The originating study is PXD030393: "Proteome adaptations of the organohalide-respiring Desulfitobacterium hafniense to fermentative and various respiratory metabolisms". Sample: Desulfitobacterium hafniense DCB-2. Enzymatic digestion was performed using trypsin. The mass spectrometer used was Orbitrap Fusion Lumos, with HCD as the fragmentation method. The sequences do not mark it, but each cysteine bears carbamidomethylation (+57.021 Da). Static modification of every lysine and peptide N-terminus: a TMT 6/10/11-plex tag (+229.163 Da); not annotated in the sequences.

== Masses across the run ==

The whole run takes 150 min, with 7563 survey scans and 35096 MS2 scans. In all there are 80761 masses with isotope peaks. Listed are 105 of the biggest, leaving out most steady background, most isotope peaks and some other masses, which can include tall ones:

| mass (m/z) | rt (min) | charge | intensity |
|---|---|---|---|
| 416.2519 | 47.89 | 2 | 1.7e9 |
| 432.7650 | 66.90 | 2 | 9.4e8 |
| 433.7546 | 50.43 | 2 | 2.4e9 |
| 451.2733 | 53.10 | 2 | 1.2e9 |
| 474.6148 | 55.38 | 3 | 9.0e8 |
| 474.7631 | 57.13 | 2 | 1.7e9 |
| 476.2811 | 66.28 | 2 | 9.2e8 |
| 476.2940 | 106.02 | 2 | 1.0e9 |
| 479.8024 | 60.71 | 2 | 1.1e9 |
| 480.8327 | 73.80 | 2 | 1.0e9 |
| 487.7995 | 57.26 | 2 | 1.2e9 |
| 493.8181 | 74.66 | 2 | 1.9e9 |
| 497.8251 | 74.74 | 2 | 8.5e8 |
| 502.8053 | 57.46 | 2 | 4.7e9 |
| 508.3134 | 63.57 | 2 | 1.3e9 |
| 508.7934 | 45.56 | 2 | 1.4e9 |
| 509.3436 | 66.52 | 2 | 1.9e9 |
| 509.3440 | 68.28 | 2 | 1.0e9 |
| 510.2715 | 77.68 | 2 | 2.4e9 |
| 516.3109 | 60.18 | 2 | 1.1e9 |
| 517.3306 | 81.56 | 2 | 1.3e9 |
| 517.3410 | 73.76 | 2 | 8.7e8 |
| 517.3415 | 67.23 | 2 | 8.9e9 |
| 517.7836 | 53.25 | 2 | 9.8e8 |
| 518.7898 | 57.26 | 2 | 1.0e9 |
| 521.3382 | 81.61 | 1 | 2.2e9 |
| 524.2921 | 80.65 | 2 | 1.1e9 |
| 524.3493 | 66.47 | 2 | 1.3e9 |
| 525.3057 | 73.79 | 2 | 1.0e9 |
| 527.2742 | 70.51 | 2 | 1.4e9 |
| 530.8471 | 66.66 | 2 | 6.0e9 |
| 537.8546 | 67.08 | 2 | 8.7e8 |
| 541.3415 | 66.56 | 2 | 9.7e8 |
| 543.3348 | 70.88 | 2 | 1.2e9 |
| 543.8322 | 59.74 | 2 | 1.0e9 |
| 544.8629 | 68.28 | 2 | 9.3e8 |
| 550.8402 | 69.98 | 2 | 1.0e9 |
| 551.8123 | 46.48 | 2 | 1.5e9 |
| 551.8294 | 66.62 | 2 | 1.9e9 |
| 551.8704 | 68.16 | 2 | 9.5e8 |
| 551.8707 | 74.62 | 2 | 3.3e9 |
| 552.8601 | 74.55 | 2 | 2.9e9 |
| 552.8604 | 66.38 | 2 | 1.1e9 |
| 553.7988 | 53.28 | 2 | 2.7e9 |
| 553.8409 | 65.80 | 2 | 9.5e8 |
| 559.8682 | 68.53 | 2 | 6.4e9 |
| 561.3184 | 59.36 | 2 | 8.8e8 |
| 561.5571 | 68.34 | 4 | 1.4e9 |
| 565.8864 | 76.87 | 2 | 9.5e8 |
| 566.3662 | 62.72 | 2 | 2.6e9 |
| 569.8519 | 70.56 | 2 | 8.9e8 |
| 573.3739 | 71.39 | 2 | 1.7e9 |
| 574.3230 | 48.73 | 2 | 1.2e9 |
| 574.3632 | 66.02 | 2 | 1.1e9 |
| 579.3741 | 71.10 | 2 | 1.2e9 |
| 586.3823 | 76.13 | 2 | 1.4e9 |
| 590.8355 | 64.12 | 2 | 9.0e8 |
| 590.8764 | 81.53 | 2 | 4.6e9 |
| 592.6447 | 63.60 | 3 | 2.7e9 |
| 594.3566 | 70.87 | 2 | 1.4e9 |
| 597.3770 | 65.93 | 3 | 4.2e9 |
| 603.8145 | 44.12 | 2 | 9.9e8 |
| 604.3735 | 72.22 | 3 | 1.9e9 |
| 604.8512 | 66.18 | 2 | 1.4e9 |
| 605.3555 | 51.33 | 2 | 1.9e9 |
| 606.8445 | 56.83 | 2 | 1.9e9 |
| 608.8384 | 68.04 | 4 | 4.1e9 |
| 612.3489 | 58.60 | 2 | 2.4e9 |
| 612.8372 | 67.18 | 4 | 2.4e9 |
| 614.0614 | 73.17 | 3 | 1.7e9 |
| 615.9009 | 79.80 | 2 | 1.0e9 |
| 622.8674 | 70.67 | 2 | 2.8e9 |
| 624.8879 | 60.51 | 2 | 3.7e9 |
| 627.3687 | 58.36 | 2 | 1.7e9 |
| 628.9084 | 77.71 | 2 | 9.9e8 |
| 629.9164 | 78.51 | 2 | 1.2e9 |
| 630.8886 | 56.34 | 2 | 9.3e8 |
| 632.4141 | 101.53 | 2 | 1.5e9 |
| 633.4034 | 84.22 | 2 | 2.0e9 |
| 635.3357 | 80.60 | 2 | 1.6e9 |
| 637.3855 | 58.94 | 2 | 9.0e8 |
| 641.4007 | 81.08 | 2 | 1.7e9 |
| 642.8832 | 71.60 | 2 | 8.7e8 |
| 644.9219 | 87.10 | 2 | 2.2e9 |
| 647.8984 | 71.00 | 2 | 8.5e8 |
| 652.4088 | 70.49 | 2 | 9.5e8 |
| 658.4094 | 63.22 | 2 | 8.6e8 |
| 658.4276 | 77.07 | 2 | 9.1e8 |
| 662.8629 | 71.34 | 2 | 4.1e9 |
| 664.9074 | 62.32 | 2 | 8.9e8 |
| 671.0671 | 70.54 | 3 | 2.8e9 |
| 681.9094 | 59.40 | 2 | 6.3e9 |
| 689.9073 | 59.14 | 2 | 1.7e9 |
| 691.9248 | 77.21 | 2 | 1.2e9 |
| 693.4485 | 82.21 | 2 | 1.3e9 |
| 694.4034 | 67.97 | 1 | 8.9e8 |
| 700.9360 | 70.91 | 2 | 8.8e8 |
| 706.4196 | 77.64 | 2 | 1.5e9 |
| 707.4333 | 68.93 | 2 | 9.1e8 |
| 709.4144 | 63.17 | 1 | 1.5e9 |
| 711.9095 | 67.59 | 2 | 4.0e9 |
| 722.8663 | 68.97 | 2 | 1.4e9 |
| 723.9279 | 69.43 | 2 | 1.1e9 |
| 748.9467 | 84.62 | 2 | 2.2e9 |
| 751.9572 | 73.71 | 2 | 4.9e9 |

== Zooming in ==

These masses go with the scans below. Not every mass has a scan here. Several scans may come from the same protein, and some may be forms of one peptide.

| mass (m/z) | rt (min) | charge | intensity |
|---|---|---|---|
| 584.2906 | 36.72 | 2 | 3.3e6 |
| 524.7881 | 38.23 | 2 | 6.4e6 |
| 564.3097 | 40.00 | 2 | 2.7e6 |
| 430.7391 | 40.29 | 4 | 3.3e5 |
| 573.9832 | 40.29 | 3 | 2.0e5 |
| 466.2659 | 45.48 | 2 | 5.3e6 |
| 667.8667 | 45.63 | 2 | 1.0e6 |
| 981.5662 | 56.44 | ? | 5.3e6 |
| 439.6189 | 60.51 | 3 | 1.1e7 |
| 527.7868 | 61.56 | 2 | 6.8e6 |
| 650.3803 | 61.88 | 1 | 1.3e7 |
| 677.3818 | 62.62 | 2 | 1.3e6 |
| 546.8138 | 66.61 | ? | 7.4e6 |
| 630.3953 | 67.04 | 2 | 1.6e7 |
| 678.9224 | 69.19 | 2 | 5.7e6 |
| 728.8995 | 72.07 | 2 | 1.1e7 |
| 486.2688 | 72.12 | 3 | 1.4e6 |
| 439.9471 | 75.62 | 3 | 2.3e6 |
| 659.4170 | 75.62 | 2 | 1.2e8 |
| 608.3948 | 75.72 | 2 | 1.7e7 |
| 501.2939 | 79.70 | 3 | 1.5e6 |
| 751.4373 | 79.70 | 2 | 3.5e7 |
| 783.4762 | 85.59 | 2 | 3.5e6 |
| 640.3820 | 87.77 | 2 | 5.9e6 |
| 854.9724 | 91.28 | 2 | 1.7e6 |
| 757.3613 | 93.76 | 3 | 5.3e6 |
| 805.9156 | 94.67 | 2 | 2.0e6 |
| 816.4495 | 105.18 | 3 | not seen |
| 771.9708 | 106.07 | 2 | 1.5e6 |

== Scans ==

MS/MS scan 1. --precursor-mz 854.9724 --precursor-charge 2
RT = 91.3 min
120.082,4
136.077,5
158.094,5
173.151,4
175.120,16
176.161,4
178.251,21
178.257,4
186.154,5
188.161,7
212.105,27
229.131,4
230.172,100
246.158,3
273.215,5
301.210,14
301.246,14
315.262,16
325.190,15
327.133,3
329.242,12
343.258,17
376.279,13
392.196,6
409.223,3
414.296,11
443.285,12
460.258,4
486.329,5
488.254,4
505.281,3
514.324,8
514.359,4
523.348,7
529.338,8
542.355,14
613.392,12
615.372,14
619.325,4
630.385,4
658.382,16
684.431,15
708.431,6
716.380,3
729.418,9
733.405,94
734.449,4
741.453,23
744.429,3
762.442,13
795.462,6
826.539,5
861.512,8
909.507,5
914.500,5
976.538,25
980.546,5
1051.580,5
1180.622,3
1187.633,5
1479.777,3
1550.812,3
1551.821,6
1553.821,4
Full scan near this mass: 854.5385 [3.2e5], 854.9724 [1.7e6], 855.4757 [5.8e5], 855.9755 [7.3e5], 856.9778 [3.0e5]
Peak identities: 230.172 is whole tag; 733.405 is y6; 976.538 is b7; 175.120 is y1; 325.190 is PNI internal; 301.246 is a1; 615.372 is b4; 762.442 is b5; 329.242 is b1; 443.285 is b2; 861.512 is b6; 514.324 is b3; 392.196 is y3-NH3; 136.077 is immonium Y; 486.329 is a3; 158.094 is y1-NH3; 1187.633 is b9; 488.254 is PNIY internal; 734.449 is a5; 619.325 is y5-NH3; 229.131 is y2-NH3; 120.082 is immonium F; 409.223 is y3; 716.380 is y6-NH3; 327.133 is DPN internal; 505.281 is y4-NH3; 246.158 is y2; 744.429 is b5-H2O
Match: VNATFVDPNIYAR
Confidence: very high
Other contenders: none found
From: O-antigen polymerase (Dhaf_4498, B8FWK1)
Probable co-eluting peptide: LWEAANSGQFK (2+), giving 376.279 is y1; 523.348 is y2; 529.338 is b2; 658.382 is b3; 708.431 is y4; 729.418 is b4; 795.462 is y5; 909.507 is y6; 914.500 is b6; 980.546 is y7; 1051.580 is y8; 1180.622 is y9

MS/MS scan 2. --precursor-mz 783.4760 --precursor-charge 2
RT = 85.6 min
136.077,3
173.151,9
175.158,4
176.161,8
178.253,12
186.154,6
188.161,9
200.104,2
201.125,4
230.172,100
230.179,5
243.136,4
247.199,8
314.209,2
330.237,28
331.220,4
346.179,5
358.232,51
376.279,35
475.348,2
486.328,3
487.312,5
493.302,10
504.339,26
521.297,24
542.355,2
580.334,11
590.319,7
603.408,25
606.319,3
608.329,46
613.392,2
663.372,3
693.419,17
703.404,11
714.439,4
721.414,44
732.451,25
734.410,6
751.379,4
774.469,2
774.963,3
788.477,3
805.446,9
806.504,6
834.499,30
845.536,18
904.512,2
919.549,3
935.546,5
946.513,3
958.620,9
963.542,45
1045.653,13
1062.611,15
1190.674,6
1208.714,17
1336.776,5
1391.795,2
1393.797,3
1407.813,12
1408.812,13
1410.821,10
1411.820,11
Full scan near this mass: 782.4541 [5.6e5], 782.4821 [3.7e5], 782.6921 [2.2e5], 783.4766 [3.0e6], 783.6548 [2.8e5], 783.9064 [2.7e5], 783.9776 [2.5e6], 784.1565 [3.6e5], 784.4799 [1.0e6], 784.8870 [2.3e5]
Peak identities: 230.172 is whole tag; 358.232 is b1; 608.329 is b3; 963.542 is b6; 721.414 is b4; 376.279 is y1; 834.499 is b5; 330.237 is a1; 504.339 is y2; 732.451 is y4; 603.408 is y3; 521.297 is b2; 845.536 is y5; 693.419 is a4; 1208.714 is y8; 1062.611 is b7; 1045.653 is y7; 703.404 is b4-H2O; 580.334 is a3; 493.302 is a2; 958.620 is y6; 590.319 is b3-H2O; 1190.674 is b8; 806.504 is a5; 935.546 is a6; 487.312 is y2-NH3; 714.439 is y4-H2O; 243.136 is IE internal; 201.125 is SL internal; 774.963 is prec-NH3^2; 136.077 is immonium Y; 946.513 is b6-NH3; 486.328 is y2-H2O; 314.209 is SLI internal; 774.469 is prec-H2O^2
Match: QYSLIEVQK
Confidence: very high
Other contenders: none found
From: PEP-utilising protein mobile region (Dhaf_4241, B8FUH8)

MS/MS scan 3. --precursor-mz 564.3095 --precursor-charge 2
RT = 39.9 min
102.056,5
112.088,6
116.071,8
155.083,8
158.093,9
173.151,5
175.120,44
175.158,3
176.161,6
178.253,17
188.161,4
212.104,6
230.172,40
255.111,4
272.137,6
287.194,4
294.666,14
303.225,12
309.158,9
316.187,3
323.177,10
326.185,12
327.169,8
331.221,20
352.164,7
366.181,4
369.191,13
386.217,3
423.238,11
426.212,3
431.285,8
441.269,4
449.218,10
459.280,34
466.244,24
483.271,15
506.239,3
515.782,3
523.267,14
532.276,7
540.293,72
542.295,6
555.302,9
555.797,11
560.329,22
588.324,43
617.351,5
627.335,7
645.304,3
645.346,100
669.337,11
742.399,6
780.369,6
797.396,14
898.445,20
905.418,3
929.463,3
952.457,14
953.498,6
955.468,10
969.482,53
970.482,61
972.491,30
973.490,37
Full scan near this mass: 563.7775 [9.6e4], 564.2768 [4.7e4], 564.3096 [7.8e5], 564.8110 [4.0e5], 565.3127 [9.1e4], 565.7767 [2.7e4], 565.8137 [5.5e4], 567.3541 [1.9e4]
Peak identities: 645.346 is b4; 540.293 is y5; 175.120 is y1; 588.324 is b3; 230.172 is whole tag; 459.280 is b2; 466.244 is y4-NH3; 560.329 is a3; 331.221 is b1; 483.271 is y4; 797.396 is y7; 523.267 is y5-NH3; 369.191 is y3-NH3; 303.225 is a1; 555.797 is prec-NH3^2; 669.337 is y6; 158.093 is y1-NH3; 555.302 is prec-H2O^2; 309.158 is PPN internal; 431.285 is a2; 155.083 is GP internal; 627.335 is b4-H2O; 272.137 is y2-NH3; 742.399 is b5; 780.369 is y7-NH3; 112.088 is immonium R-NH3; 212.104 is PN internal; 953.498 is b7; 617.351 is a4; 102.056 is immonium E; 441.269 is b2-H2O; 366.181 is GPPN internal; 386.217 is y3
Match: TQEGPPNR
Confidence: very high
Other contenders: none found
From: histidine kinase (Dhaf_1006, B8FYH9)

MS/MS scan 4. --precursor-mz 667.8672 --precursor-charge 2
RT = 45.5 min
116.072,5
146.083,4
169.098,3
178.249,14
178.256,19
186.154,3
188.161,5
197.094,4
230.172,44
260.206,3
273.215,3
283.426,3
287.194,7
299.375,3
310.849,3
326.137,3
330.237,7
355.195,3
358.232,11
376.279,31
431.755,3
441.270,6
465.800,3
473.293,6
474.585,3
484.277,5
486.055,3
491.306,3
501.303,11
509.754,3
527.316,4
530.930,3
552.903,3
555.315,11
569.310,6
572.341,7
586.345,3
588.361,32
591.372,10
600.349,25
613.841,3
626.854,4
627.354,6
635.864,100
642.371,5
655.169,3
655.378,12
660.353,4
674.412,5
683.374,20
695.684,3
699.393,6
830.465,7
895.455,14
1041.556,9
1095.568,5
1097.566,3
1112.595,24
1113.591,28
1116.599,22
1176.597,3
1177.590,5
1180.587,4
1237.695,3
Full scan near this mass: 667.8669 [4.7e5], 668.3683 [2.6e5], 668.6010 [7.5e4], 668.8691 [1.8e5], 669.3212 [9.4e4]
Peak identities: 635.864 is prec-CH4SO^2; 230.172 is whole tag; 588.361 is y3; 376.279 is y1; 683.374 is b5-CH4SO; 895.455 is b7-CH4SO; 555.315 is b4-CH4SO; 358.232 is b2; 830.465 is y5; 330.237 is a2; 287.194 is b1; 473.293 is y2-H2O; 441.270 is b3-CH4SO; 699.393 is y4-NH3; 491.306 is y2
Match: GAM[+15.9949]NQPDK
Confidence: high
Other contenders: none found
From: histidine kinase (Dhaf_1006, B8FYH9)

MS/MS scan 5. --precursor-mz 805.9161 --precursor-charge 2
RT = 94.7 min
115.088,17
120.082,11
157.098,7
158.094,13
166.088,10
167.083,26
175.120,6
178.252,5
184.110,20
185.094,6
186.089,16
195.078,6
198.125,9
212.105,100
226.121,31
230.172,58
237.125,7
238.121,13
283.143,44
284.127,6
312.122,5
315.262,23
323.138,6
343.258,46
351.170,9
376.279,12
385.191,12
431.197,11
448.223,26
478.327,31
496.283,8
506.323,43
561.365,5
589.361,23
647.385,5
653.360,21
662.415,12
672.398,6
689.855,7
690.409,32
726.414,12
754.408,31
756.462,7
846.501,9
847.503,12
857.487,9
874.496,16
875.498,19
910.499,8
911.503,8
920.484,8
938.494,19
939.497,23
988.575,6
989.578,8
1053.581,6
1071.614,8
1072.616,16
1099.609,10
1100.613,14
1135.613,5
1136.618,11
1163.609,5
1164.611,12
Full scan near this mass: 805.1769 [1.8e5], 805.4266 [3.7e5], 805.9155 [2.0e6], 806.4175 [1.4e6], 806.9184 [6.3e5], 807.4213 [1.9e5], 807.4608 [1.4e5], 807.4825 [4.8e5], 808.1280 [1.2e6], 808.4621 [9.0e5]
Peak identities: 230.172 is whole tag; 343.258 is b1; 283.143 is PNA internal; 506.323 is b2; 690.409 is b4-CH4SO; 754.408 is b4; 478.327 is a2; 448.223 is y4; 315.262 is a1; 589.361 is b3-CH4SO; 653.360 is b3; 938.494 is b6; 874.496 is b6-CH4SO; 1100.613 is b8-CH4SO M+1; 726.414 is a4; 431.197 is y4-NH3; 120.082 is immonium F; 1099.609 is b8-CH4SO; 166.088 is y1; 351.170 is y3; 920.484 is b6-H2O; 911.503 is a6 M+1; 910.499 is a6; 237.125 is y2; 1163.609 is b8; 1135.613 is a8
Match: LYM[+15.9949]TPSPQPNAF
Confidence: very high
Other contenders: none found
From: Protease HtpX homolog (htpX, B8G2E4)

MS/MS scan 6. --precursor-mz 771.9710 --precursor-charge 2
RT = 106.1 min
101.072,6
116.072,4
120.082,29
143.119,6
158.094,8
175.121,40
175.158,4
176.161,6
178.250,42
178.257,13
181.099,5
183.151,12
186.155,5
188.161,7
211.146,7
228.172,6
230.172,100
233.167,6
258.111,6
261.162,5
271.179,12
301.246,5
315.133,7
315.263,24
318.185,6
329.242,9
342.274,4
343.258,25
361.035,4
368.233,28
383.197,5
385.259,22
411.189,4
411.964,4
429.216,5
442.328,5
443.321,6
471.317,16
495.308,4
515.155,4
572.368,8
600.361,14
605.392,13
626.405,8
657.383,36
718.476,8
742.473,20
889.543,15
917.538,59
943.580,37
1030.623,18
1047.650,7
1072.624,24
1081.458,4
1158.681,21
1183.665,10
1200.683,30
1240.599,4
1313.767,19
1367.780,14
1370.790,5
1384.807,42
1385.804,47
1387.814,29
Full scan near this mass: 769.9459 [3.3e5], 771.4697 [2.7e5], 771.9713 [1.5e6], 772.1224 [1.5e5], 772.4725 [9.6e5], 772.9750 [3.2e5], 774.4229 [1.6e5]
Peak identities: 230.172 is whole tag; 917.538 is b6; 175.121 is y1; 943.580 is y8; 657.383 is b4; 1200.683 is y10; 120.082 is immonium F; 368.233 is y3-NH3; 343.258 is b1; 1072.624 is y9; 315.263 is a1; 385.259 is y3; 1158.681 is b8; 1030.623 is b7; 471.317 is b2; 889.543 is a6; 600.361 is b3; 183.151 is PL-CO internal; 271.179 is y2-NH3; 1183.665 is y10-NH3; 158.094 is y1-NH3; 572.368 is a3; 626.405 is y5; 315.133 is QEG internal; 211.146 is PL internal; 101.072 is immonium Q; 258.111 is QE internal; 318.185 is GLF internal; 233.167 is LF-CO internal; 443.321 is a2; 261.162 is LF internal; 495.308 is y4-H2O
Match: LQEGLFLQPLR
Confidence: very high
Other contenders: none found
From: Probable dual-specificity RNA methyltransferase RlmN (rlmN, B8FS78)

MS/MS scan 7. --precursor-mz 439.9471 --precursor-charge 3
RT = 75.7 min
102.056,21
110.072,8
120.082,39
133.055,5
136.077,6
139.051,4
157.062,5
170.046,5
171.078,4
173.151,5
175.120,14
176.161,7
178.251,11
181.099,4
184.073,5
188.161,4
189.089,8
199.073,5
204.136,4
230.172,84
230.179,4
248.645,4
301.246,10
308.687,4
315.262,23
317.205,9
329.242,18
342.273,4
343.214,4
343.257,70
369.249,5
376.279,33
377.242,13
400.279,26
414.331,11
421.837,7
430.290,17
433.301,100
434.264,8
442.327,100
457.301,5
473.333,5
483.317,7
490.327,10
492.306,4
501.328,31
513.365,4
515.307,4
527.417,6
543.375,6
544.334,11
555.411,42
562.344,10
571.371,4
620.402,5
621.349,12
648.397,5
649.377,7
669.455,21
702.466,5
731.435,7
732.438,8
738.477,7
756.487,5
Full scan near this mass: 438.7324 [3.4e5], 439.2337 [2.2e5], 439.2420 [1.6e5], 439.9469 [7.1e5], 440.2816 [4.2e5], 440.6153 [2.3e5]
Peak identities: 433.301 is y2; 442.327 is b2; 230.172 is whole tag; 343.257 is b1; 555.411 is b3; 376.279 is y1; 315.262 is a1; 102.056 is immonium E; 669.455 is b4; 414.331 is a2; 544.334 is y3-H2O; 562.344 is y3; 649.377 is y4; 738.477 is b5-H2O; 527.417 is a3; 756.487 is b5
Match: IVLNSEGK
Confidence: very high
Other contenders: none found
From: Electron transfer flavoprotein subunit beta (Dhaf_2862, B8FXG6)

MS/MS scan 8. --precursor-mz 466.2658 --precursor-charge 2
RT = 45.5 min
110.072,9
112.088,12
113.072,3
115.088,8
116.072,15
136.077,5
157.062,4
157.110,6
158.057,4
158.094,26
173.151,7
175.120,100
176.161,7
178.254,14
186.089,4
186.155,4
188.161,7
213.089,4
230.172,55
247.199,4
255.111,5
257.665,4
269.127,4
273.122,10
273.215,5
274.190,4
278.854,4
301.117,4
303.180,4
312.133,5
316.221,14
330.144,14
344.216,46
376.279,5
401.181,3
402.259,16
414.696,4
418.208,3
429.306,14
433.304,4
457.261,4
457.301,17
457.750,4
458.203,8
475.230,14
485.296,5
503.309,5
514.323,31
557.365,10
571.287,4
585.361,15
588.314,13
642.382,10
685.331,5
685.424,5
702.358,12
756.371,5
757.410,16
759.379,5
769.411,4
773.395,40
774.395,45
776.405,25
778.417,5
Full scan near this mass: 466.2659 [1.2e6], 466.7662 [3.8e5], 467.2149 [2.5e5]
Peak identities: 175.120 is y1; 230.172 is whole tag; 344.216 is b1; 514.323 is b3; 158.094 is y1-NH3; 457.301 is b2; 757.410 is b6; 585.361 is b4; 429.306 is a2; 316.221 is a1; 330.144 is y3-NH3; 475.230 is y5; 588.314 is y6; 112.088 is immonium R-NH3; 642.382 is b5; 557.365 is a4; 273.122 is y2-NH3; 458.203 is y5-NH3; 157.110 is y1-H2O; 186.089 is GAG internal; 301.117 is GAGD internal; 571.287 is y6-NH3; 457.261 is prec-H2O^2; 457.750 is prec-NH3^2; 418.208 is y4; 401.181 is y4-NH3
Match: NIGAGDR
Confidence: very high
Other contenders: none found
From: Probable dual-specificity RNA methyltransferase RlmN (rlmN, B8FS78)

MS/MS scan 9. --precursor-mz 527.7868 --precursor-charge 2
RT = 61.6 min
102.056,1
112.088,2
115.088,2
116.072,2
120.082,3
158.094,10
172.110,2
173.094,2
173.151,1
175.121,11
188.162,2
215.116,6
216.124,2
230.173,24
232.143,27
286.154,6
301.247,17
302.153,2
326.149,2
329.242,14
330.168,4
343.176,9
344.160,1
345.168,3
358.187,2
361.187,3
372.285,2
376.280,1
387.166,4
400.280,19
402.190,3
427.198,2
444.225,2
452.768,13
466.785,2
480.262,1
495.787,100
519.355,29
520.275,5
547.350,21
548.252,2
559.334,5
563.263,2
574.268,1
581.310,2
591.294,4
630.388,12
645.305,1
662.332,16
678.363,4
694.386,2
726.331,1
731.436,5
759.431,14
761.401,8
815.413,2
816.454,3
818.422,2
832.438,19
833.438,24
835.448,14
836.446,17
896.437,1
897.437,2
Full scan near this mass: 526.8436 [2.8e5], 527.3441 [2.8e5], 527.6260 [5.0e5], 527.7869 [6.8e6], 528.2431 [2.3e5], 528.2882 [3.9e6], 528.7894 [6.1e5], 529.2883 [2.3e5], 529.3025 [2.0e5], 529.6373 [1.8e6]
Peak identities: 495.787 is prec-CH4SO^2; 519.355 is a3; 232.143 is y2; 230.173 is whole tag; 547.350 is b3; 400.280 is b2; 301.247 is a1; 662.332 is y6-CH4SO; 759.431 is b5-CH4SO; 329.242 is b1; 630.388 is b4-CH4SO; 175.121 is y1; 158.094 is y1-NH3; 343.176 is y3-H2O; 215.116 is y2-NH3; 591.294 is y5-CH4SO; 361.187 is y3; 120.082 is immonium F; 816.454 is b6-CH4SO; 112.088 is immonium R-NH3; 444.225 is y4-CH4SO; 372.285 is a2; 694.386 is b4; 344.160 is y3-NH3; 102.056 is immonium E; 726.331 is y6
Match: VAFM[+15.9949]EGR
Confidence: very high
Other contenders: none found
From: Pyridinium-3,5-bisthiocarboxylic acid mononucleotide nickel insertion protein (larC, B8G2K7)

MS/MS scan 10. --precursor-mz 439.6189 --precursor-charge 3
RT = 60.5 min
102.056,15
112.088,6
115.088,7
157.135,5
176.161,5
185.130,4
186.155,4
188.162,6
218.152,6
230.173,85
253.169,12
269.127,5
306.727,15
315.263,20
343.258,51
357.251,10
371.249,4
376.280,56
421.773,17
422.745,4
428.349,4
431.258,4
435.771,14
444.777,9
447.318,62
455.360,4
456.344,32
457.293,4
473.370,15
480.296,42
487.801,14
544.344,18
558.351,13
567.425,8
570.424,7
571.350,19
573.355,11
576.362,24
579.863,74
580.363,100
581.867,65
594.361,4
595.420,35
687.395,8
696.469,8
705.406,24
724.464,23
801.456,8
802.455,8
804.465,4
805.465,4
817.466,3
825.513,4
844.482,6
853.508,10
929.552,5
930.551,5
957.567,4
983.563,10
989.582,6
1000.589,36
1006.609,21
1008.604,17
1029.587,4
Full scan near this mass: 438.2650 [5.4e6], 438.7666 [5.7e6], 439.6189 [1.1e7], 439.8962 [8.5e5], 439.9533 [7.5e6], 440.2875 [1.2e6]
Peak identities: 230.173 is whole tag; 447.318 is y2; 376.280 is y1; 343.258 is b1; 595.420 is b3-NH3; 456.344 is b2; 576.362 is y3; 705.406 is y4; 724.464 is b4-NH3; 315.263 is a1; 102.056 is immonium E; 306.727 is b3^2; 487.801 is y6^2; 435.771 is b5^2; 558.351 is y3-H2O; 853.508 is b5-NH3; 687.395 is y4-H2O; 844.482 is y5-NH3; 112.088 is immonium R-NH3; 422.745 is y5-NH3^2; 957.567 is y6-NH3; 371.249 is b4^2; 428.349 is a2; 431.258 is y5^2
Match: ILREEAK
Confidence: high
Other contenders: LLREEAK, very low
From: Electron transfer flavoprotein subunit beta (Dhaf_2862, B8FXG6)

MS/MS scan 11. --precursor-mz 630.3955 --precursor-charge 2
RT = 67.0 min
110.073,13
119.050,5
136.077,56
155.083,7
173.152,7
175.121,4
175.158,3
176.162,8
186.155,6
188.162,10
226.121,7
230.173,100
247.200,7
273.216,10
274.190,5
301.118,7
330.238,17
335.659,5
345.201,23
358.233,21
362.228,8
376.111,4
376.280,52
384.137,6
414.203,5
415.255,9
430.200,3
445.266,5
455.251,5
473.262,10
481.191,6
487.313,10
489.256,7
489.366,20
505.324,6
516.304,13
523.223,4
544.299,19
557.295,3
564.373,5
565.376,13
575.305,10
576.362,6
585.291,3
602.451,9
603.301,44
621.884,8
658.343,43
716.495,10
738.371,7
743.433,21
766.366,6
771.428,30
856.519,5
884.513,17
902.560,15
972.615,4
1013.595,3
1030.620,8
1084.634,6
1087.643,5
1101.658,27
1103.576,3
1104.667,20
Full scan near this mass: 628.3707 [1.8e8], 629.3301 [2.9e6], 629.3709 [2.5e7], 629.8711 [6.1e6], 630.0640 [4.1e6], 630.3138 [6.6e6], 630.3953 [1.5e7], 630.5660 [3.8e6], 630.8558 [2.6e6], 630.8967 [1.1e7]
Peak identities: 230.173 is whole tag; 376.280 is y1; 658.343 is b4; 771.428 is b5; 358.233 is b1; 743.433 is a5; 489.366 is y2; 544.299 is b3; 330.238 is a1; 884.513 is b6; 902.560 is y6; 516.304 is a3; 716.495 is y4; 602.451 is y3; 415.255 is b2; 621.884 is prec-NH3^2; 301.118 is GEN internal; 414.203 is GENL internal; 856.519 is a6
Match: QGENLLK
Confidence: moderate
Other contenders: QGENLIK, very low
From: O-antigen polymerase (Dhaf_4498, B8FWK1)

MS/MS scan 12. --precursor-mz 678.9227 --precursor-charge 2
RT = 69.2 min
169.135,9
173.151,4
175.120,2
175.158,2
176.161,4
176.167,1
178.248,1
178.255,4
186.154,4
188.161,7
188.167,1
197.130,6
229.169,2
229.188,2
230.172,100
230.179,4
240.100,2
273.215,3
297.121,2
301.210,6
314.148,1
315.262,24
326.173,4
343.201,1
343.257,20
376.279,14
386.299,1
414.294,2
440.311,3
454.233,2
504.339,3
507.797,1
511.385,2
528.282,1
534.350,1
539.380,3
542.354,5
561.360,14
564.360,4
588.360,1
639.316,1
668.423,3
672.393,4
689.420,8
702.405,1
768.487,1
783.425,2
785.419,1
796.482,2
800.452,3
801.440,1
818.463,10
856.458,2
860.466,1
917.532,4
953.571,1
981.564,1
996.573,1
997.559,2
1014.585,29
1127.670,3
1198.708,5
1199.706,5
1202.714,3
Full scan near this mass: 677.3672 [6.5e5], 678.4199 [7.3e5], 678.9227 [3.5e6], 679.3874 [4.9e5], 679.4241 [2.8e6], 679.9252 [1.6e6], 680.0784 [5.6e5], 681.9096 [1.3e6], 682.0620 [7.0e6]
Peak identities: 230.172 is whole tag; 1014.585 is y7; 315.262 is a1; 343.257 is b1; 376.279 is y1; 561.360 is y3; 818.463 is y5; 169.135 is PV-CO internal; 689.420 is y4; 197.130 is PV internal; 326.173 is PVE internal; 672.393 is y4-NH3; 917.532 is y6; 504.339 is y2; 440.311 is b2; 668.423 is b4; 800.452 is y5-H2O; 539.380 is b3; 997.559 is y7-NH3; 511.385 is a3; 454.233 is PVEQ internal; 796.482 is b5; 314.148 is QGQ internal; 801.440 is y5-NH3; 996.573 is y7-H2O; 953.571 is a7; 507.797 is y7^2; 768.487 is a5; 639.316 is PVEQGQ internal; 981.564 is b7
Match: LPVEQGQK
Confidence: very high
Other contenders: none found
From: histidine kinase (Dhaf_1006, B8FYH9)

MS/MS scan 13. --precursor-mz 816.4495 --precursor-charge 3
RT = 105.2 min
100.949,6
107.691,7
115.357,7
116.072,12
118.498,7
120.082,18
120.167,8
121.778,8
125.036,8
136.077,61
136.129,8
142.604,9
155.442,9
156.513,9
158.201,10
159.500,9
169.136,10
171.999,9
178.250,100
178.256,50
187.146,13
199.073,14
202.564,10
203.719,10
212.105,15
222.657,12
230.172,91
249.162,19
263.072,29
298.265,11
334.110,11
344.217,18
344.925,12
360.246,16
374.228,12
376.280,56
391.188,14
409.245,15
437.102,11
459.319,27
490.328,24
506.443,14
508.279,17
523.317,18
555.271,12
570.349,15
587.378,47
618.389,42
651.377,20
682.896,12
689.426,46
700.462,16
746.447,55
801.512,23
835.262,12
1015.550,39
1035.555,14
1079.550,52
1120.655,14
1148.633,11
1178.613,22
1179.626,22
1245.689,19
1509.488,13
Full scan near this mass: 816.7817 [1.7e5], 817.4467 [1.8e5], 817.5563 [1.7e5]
Peak identities: 230.172 is whole tag; 136.077 is immonium Y; 376.280 is y1; 746.447 is b5; 1079.550 is b8; 587.378 is y3-CH4SO; 689.426 is b4; 618.389 is b3; 1015.550 is b8-CH4SO; 459.319 is y2-CH4SO; 490.328 is b2; 801.512 is y5-CH4SO; 1179.626 is b9 M+1; 1178.613 is b9; 651.377 is y3; 120.082 is immonium F; 523.317 is y2; 700.462 is y4-CH4SO; 334.110 is AM[+15.9949]D internal
Match: LFQAGAM[+15.9949]DVYIQTIQM[+15.9949]K
Confidence: very high
Other contenders: none found
From: Pyridinium-3,5-bisthiocarboxylic acid mononucleotide nickel insertion protein (larC, B8G2K7)

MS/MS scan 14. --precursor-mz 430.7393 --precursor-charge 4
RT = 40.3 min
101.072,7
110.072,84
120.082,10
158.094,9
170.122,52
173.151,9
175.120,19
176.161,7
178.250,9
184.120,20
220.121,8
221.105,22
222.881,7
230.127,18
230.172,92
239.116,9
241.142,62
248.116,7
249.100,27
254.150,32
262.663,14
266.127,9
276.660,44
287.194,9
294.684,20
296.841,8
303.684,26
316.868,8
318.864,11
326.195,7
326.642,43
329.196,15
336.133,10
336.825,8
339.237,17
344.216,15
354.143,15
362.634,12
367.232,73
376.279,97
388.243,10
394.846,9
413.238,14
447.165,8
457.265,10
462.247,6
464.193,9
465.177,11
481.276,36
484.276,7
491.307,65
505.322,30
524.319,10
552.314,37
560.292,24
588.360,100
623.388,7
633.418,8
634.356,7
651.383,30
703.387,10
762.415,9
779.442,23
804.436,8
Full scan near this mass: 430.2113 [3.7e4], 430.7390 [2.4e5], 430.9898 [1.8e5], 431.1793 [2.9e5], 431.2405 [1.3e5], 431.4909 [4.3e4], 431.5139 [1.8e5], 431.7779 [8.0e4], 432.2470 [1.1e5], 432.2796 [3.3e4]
Peak identities: 588.360 is y3; 376.279 is y1; 230.172 is whole tag; 110.072 is immonium H; 367.232 is b1; 491.307 is y2; 241.142 is b2^2; 276.660 is b3^2; 552.314 is b3; 481.276 is b2; 651.383 is b4; 779.442 is b5; 221.105 is HT-H2O internal; 184.120 is b1^2; 294.684 is y3^2; 339.237 is a1; 354.143 is HTD internal; 703.387 is y4; 336.133 is HTD-H2O internal; 524.319 is a3; 762.415 is b5-NH3; 239.116 is HT internal; 266.127 is QH internal; 804.436 is y5; 634.356 is b4-NH3; 101.072 is immonium Q; 623.388 is a4; 326.195 is b4^2; 462.247 is y6-H2O^2
Match: HNAVQHTDPDK
Confidence: very high
Other contenders: none found
From: histidine kinase (Dhaf_1006, B8FYH9)

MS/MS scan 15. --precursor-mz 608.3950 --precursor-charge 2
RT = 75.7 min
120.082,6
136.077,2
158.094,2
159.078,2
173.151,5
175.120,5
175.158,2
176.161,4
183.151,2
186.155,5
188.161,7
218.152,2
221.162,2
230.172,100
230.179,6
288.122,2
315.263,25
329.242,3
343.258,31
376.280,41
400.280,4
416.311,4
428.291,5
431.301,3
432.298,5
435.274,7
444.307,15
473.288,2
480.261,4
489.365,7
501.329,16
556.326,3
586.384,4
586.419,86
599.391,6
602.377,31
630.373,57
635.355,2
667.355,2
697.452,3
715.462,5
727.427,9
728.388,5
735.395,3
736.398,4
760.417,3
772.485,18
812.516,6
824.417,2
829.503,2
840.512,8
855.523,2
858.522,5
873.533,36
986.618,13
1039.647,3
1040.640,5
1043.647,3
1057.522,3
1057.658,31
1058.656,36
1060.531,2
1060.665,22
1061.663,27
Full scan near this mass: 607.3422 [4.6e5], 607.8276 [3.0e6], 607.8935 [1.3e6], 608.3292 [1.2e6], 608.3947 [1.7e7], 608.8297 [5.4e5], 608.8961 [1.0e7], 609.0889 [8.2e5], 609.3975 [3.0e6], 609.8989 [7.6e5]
Peak identities: 230.172 is whole tag; 586.419 is y3; 630.373 is b4; 376.280 is y1; 873.533 is y6; 602.377 is a4; 343.258 is b1; 315.263 is a1; 772.485 is y5; 501.329 is b3; 444.307 is b2; 727.427 is b5; 840.512 is b6; 489.365 is y2; 812.516 is a6; 599.391 is prec-H2O^2; 715.462 is y4; 416.311 is a2; 697.452 is y4-H2O; 855.523 is y6-H2O; 159.078 is TG internal; 288.122 is TGE internal
Match: LTGEPLK
Confidence: very high
Other contenders: none found
From: Pyridinium-3,5-bisthiocarboxylic acid mononucleotide nickel insertion protein (larC, B8G2K7)

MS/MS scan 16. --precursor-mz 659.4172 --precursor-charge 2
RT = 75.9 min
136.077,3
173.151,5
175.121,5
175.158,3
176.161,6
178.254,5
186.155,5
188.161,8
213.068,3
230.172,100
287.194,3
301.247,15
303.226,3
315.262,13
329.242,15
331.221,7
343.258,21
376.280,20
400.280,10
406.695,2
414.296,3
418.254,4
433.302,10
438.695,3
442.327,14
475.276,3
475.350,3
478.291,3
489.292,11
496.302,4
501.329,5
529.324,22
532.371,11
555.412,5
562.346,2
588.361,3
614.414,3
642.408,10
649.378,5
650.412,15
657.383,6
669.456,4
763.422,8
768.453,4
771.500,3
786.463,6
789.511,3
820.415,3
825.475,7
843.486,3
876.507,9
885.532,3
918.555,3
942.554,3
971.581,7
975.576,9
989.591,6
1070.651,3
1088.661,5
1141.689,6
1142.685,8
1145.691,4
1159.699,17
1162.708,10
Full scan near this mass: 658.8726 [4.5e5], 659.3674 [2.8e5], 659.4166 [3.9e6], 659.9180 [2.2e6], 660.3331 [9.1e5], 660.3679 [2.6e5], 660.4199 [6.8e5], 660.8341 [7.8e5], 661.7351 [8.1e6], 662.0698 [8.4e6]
The same neutral mass as scan 7, at another charge and at about the same time. Shared peaks include scan 7's b1, b2, b3, b4, y1, y2, y3 and y4.
Peak identities: 230.172 is whole tag; 343.258 is b1; 376.280 is y1; 650.412 is prec-H2O^2; 442.327 is b2; 315.262 is a1; 433.302 is y2; 975.576 is y7; 876.507 is y6; 763.422 is y5; 649.378 is y4; 555.412 is b3; 669.456 is b4; 942.554 is b7; 885.532 is b6; 562.346 is y3
Match: IVLNSEGK
Confidence: very high
Other contenders: none found
From: Electron transfer flavoprotein subunit beta (Dhaf_2862, B8FXG6)

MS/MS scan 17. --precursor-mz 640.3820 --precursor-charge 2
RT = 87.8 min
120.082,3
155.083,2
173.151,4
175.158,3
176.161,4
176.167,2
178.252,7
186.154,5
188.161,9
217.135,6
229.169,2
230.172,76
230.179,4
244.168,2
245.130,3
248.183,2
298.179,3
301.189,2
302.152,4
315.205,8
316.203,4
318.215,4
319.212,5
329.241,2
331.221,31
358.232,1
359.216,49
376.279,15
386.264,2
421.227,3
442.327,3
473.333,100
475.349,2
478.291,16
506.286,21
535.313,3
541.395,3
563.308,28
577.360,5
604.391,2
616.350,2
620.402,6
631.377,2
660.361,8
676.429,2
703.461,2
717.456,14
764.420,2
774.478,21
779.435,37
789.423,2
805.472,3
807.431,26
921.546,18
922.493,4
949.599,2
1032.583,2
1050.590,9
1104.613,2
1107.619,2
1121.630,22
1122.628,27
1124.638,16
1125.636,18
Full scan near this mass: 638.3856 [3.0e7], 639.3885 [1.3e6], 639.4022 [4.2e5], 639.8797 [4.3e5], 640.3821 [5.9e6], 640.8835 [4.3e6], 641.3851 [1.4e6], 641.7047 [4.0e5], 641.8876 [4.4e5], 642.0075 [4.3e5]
Peak identities: 473.333 is y2; 230.172 is whole tag; 359.216 is b1; 779.435 is a5; 331.221 is a1; 563.308 is b3; 807.431 is b5; 774.478 is y5; 506.286 is b2; 921.546 is y6; 478.291 is a2; 376.279 is y1; 717.456 is y4; 660.361 is b4; 217.135 is PF-CO internal; 620.402 is y3; 302.152 is FGP internal; 120.082 is immonium F; 535.313 is a3; 245.130 is PF internal; 155.083 is GP internal; 631.377 is prec-H2O^2; 789.423 is b5-H2O
Match: EFGPFPK
Confidence: very high
Other contenders: none found
From: Pyridinium-3,5-bisthiocarboxylic acid mononucleotide nickel insertion protein (larC, B8G2K7)

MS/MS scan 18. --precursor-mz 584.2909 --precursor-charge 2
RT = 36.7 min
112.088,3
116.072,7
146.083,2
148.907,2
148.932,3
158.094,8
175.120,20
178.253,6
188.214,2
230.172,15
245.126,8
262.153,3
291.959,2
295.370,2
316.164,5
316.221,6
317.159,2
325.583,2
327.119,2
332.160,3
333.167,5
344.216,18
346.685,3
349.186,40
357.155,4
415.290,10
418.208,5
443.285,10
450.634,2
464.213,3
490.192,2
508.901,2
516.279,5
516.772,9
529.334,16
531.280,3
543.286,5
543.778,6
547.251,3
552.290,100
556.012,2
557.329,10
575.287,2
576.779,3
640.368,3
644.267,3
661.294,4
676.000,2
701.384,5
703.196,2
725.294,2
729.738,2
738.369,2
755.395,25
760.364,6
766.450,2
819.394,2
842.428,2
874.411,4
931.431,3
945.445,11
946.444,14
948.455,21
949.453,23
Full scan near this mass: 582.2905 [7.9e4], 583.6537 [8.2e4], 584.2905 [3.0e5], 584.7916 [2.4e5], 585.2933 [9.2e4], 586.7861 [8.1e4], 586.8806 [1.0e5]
Peak identities: 552.290 is prec-CH4SO^2; 349.186 is y3; 755.395 is b5-CH4SO; 175.120 is y1; 344.216 is b1; 529.334 is a3; 230.172 is whole tag; 443.285 is b2; 557.329 is b3; 415.290 is a2; 245.126 is y2-NH3; 158.094 is y1-NH3; 760.364 is y7-CH4SO; 316.221 is a1; 661.294 is y6-CH4SO; 547.251 is y5-CH4SO; 640.368 is b4-CH4SO; 464.213 is y4; 332.160 is y3-NH3; 262.153 is y2; 112.088 is immonium R-NH3; 842.428 is b6-CH4SO; 575.287 is prec-H2O^2; 819.394 is b5; 725.294 is y6
Match: NVNM[+15.9949]DSSR
Confidence: very high
Other contenders: none found
From: Cytochrome c nitrate reductase, small subunit (Dhaf_4235, B8FUH2)

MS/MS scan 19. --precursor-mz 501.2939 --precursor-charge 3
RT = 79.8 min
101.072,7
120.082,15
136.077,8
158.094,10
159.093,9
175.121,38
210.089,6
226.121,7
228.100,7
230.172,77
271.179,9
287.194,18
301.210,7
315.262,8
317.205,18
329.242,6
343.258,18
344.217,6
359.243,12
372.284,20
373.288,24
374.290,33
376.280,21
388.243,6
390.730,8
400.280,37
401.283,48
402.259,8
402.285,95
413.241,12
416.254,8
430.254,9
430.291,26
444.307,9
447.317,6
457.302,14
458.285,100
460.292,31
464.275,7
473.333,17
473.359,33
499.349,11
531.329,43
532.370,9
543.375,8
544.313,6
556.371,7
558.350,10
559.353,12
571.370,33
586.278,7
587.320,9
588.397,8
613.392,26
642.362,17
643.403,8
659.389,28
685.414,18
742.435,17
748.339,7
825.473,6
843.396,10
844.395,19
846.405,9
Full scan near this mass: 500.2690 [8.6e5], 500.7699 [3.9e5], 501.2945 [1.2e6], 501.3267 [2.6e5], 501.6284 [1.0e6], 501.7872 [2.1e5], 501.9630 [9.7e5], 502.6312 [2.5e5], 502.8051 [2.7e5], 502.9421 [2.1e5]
Peak identities: 458.285 is b2; 230.172 is whole tag; 531.329 is y5; 175.121 is y1; 571.370 is b3; 460.292 is y4; 659.389 is y6; 430.291 is a2; 685.414 is b4; 343.258 is b1; 642.362 is y6-NH3; 742.435 is b5; 359.243 is y3; 158.094 is y1-NH3; 271.179 is y2-NH3; 315.262 is a1; 543.375 is a3; 101.072 is immonium Q; 825.473 is b6-H2O
Match: LDINGTQATALR
Confidence: very high
Other contenders: none found
From: Electron transfer flavoprotein subunit beta (Dhaf_2862, B8FXG6)

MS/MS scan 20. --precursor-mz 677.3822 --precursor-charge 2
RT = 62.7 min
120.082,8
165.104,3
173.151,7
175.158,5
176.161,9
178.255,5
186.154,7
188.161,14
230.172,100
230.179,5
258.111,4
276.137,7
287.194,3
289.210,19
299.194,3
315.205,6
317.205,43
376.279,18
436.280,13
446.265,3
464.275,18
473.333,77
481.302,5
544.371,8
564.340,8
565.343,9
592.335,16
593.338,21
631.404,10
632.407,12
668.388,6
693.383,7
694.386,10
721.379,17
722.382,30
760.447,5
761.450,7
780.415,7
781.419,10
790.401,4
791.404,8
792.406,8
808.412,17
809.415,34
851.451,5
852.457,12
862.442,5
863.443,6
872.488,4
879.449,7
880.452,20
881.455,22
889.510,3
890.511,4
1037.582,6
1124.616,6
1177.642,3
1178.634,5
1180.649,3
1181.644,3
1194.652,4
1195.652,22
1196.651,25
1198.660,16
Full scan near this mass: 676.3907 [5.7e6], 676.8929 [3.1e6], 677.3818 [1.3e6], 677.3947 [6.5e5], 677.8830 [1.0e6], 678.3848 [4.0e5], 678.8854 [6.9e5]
Peak identities: no assignments
Match: none found

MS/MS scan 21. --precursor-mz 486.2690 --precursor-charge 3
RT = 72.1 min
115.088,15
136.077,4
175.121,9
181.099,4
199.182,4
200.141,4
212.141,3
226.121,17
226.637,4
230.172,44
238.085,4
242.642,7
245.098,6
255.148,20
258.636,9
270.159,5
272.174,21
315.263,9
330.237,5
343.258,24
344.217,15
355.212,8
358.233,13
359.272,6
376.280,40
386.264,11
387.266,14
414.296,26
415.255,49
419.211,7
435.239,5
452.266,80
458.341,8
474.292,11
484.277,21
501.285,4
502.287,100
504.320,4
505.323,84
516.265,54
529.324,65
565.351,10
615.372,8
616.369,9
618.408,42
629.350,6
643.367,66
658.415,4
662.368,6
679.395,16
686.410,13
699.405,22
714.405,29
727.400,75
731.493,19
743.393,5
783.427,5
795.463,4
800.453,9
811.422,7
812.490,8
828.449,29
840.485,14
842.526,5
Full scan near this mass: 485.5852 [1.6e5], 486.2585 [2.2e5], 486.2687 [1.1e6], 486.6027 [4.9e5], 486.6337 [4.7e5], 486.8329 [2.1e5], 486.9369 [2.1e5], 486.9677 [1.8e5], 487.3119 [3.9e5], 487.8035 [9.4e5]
Peak identities: 452.266 is y4-CH4SO; 643.367 is b4; 529.324 is b3; 516.265 is y4; 230.172 is whole tag; 828.449 is b6; 714.405 is b5; 414.296 is b2; 343.258 is b1; 272.174 is y2; 255.148 is y2-NH3; 679.395 is y6-CH4SO; 686.410 is a5; 565.351 is y5-CH4SO; 175.121 is y1; 315.263 is a1; 800.453 is a6; 258.636 is y4^2; 615.372 is a4; 355.212 is y3-CH4SO; 419.211 is y3; 811.422 is b6-NH3; 629.350 is y5; 743.393 is y6; 226.637 is y4-CH4SO^2
Match: LADNANLPM[+15.9949]PR
Confidence: very high
Other contenders: none found
From: Protease HtpX homolog (htpX, B8G2E4)
Probable co-eluting peptide: NASPQLIEK (3+), giving 376.280 is y1; 415.255 is b2; 502.287 is b3; 505.323 is y2; 618.408 is y3; 727.400 is b5; 731.493 is y4; 840.485 is b6

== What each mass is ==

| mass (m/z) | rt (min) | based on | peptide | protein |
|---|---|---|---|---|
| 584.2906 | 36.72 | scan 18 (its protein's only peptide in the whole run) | NVNM[+15.9949]DSSR | Cytochrome c nitrate reductase, small subunit (B8FUH2) (rests on one peptide) |
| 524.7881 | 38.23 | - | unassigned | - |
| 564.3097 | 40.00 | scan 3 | TQEGPPNR | histidine kinase (B8FYH9) |
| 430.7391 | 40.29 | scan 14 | HNAVQHTDPDK | histidine kinase (B8FYH9) |
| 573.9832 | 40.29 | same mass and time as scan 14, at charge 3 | HNAVQHTDPDK | histidine kinase (B8FYH9) |
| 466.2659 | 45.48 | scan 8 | NIGAGDR | rlmN |
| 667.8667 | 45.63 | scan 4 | GAM[+15.9949]NQPDK | histidine kinase (B8FYH9) |
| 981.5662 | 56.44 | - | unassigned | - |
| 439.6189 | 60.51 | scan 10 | ILREEAK | Electron transfer flavoprotein subunit beta (B8FXG6) |
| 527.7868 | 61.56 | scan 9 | VAFM[+15.9949]EGR | larC |
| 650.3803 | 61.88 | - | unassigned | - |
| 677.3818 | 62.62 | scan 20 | unassigned | - |
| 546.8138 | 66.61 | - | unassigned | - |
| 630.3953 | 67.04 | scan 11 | QGENLLK (I or L uncertain) | O-antigen polymerase (B8FWK1) |
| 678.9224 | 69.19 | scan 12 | LPVEQGQK | histidine kinase (B8FYH9) |
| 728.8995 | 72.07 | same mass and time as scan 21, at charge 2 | LADNANLPM[+15.9949]PR | htpX |
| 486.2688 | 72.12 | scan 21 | LADNANLPM[+15.9949]PR | htpX |
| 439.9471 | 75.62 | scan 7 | IVLNSEGK | Electron transfer flavoprotein subunit beta (B8FXG6) |
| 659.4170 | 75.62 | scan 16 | IVLNSEGK | Electron transfer flavoprotein subunit beta (B8FXG6) |
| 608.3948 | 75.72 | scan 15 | LTGEPLK | larC |
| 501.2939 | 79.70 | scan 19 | LDINGTQATALR | Electron transfer flavoprotein subunit beta (B8FXG6) |
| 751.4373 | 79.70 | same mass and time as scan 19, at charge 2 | LDINGTQATALR | Electron transfer flavoprotein subunit beta (B8FXG6) |
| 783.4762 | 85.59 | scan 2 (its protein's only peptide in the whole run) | QYSLIEVQK | PEP-utilising protein mobile region (B8FUH8) (rests on one peptide) |
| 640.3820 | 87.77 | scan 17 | EFGPFPK | larC |
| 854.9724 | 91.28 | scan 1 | VNATFVDPNIYAR | O-antigen polymerase (B8FWK1) |
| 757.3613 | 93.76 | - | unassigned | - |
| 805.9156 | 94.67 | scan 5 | LYM[+15.9949]TPSPQPNAF | htpX |
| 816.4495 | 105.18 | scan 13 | LFQAGAM[+15.9949]DVYIQTIQM[+15.9949]K | larC |
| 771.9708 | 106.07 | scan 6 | LQEGLFLQPLR | rlmN |

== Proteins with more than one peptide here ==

- Scans 1 and 11: 2 peptides of O-antigen polymerase (Dhaf_4498, B8FWK1). These scans cover residues 171-177 and 183-195 of its 447 residues.
- Scans 3, 4, 12 and 14: 4 peptides of histidine kinase (Dhaf_1006, B8FYH9). These scans cover residues 94-101, 246-253, 311-318 and 405-415 of its 503 residues.
- Scans 5 and 21: 2 peptides of Protease HtpX homolog (htpX, B8G2E4). These scans cover residues 80-102 of its 285 residues.
- Scans 6 and 8: 2 peptides of Probable dual-specificity RNA methyltransferase RlmN (rlmN, B8FS78). These scans cover residues 51-57 and 60-70 of its 357 residues.
- Scans 7, 10, 16 and 19: 3 peptides of Electron transfer flavoprotein subunit beta (Dhaf_2862, B8FXG6). These scans cover residues 17-24, 146-157 and 249-255 of its 257 residues.
- Scans 9, 13, 15 and 17: 4 peptides of Pyridinium-3,5-bisthiocarboxylic acid mononucleotide nickel insertion protein (larC, B8G2K7). These scans cover residues 203-209, 274-290, 351-357 and 374-380 of its 402 residues.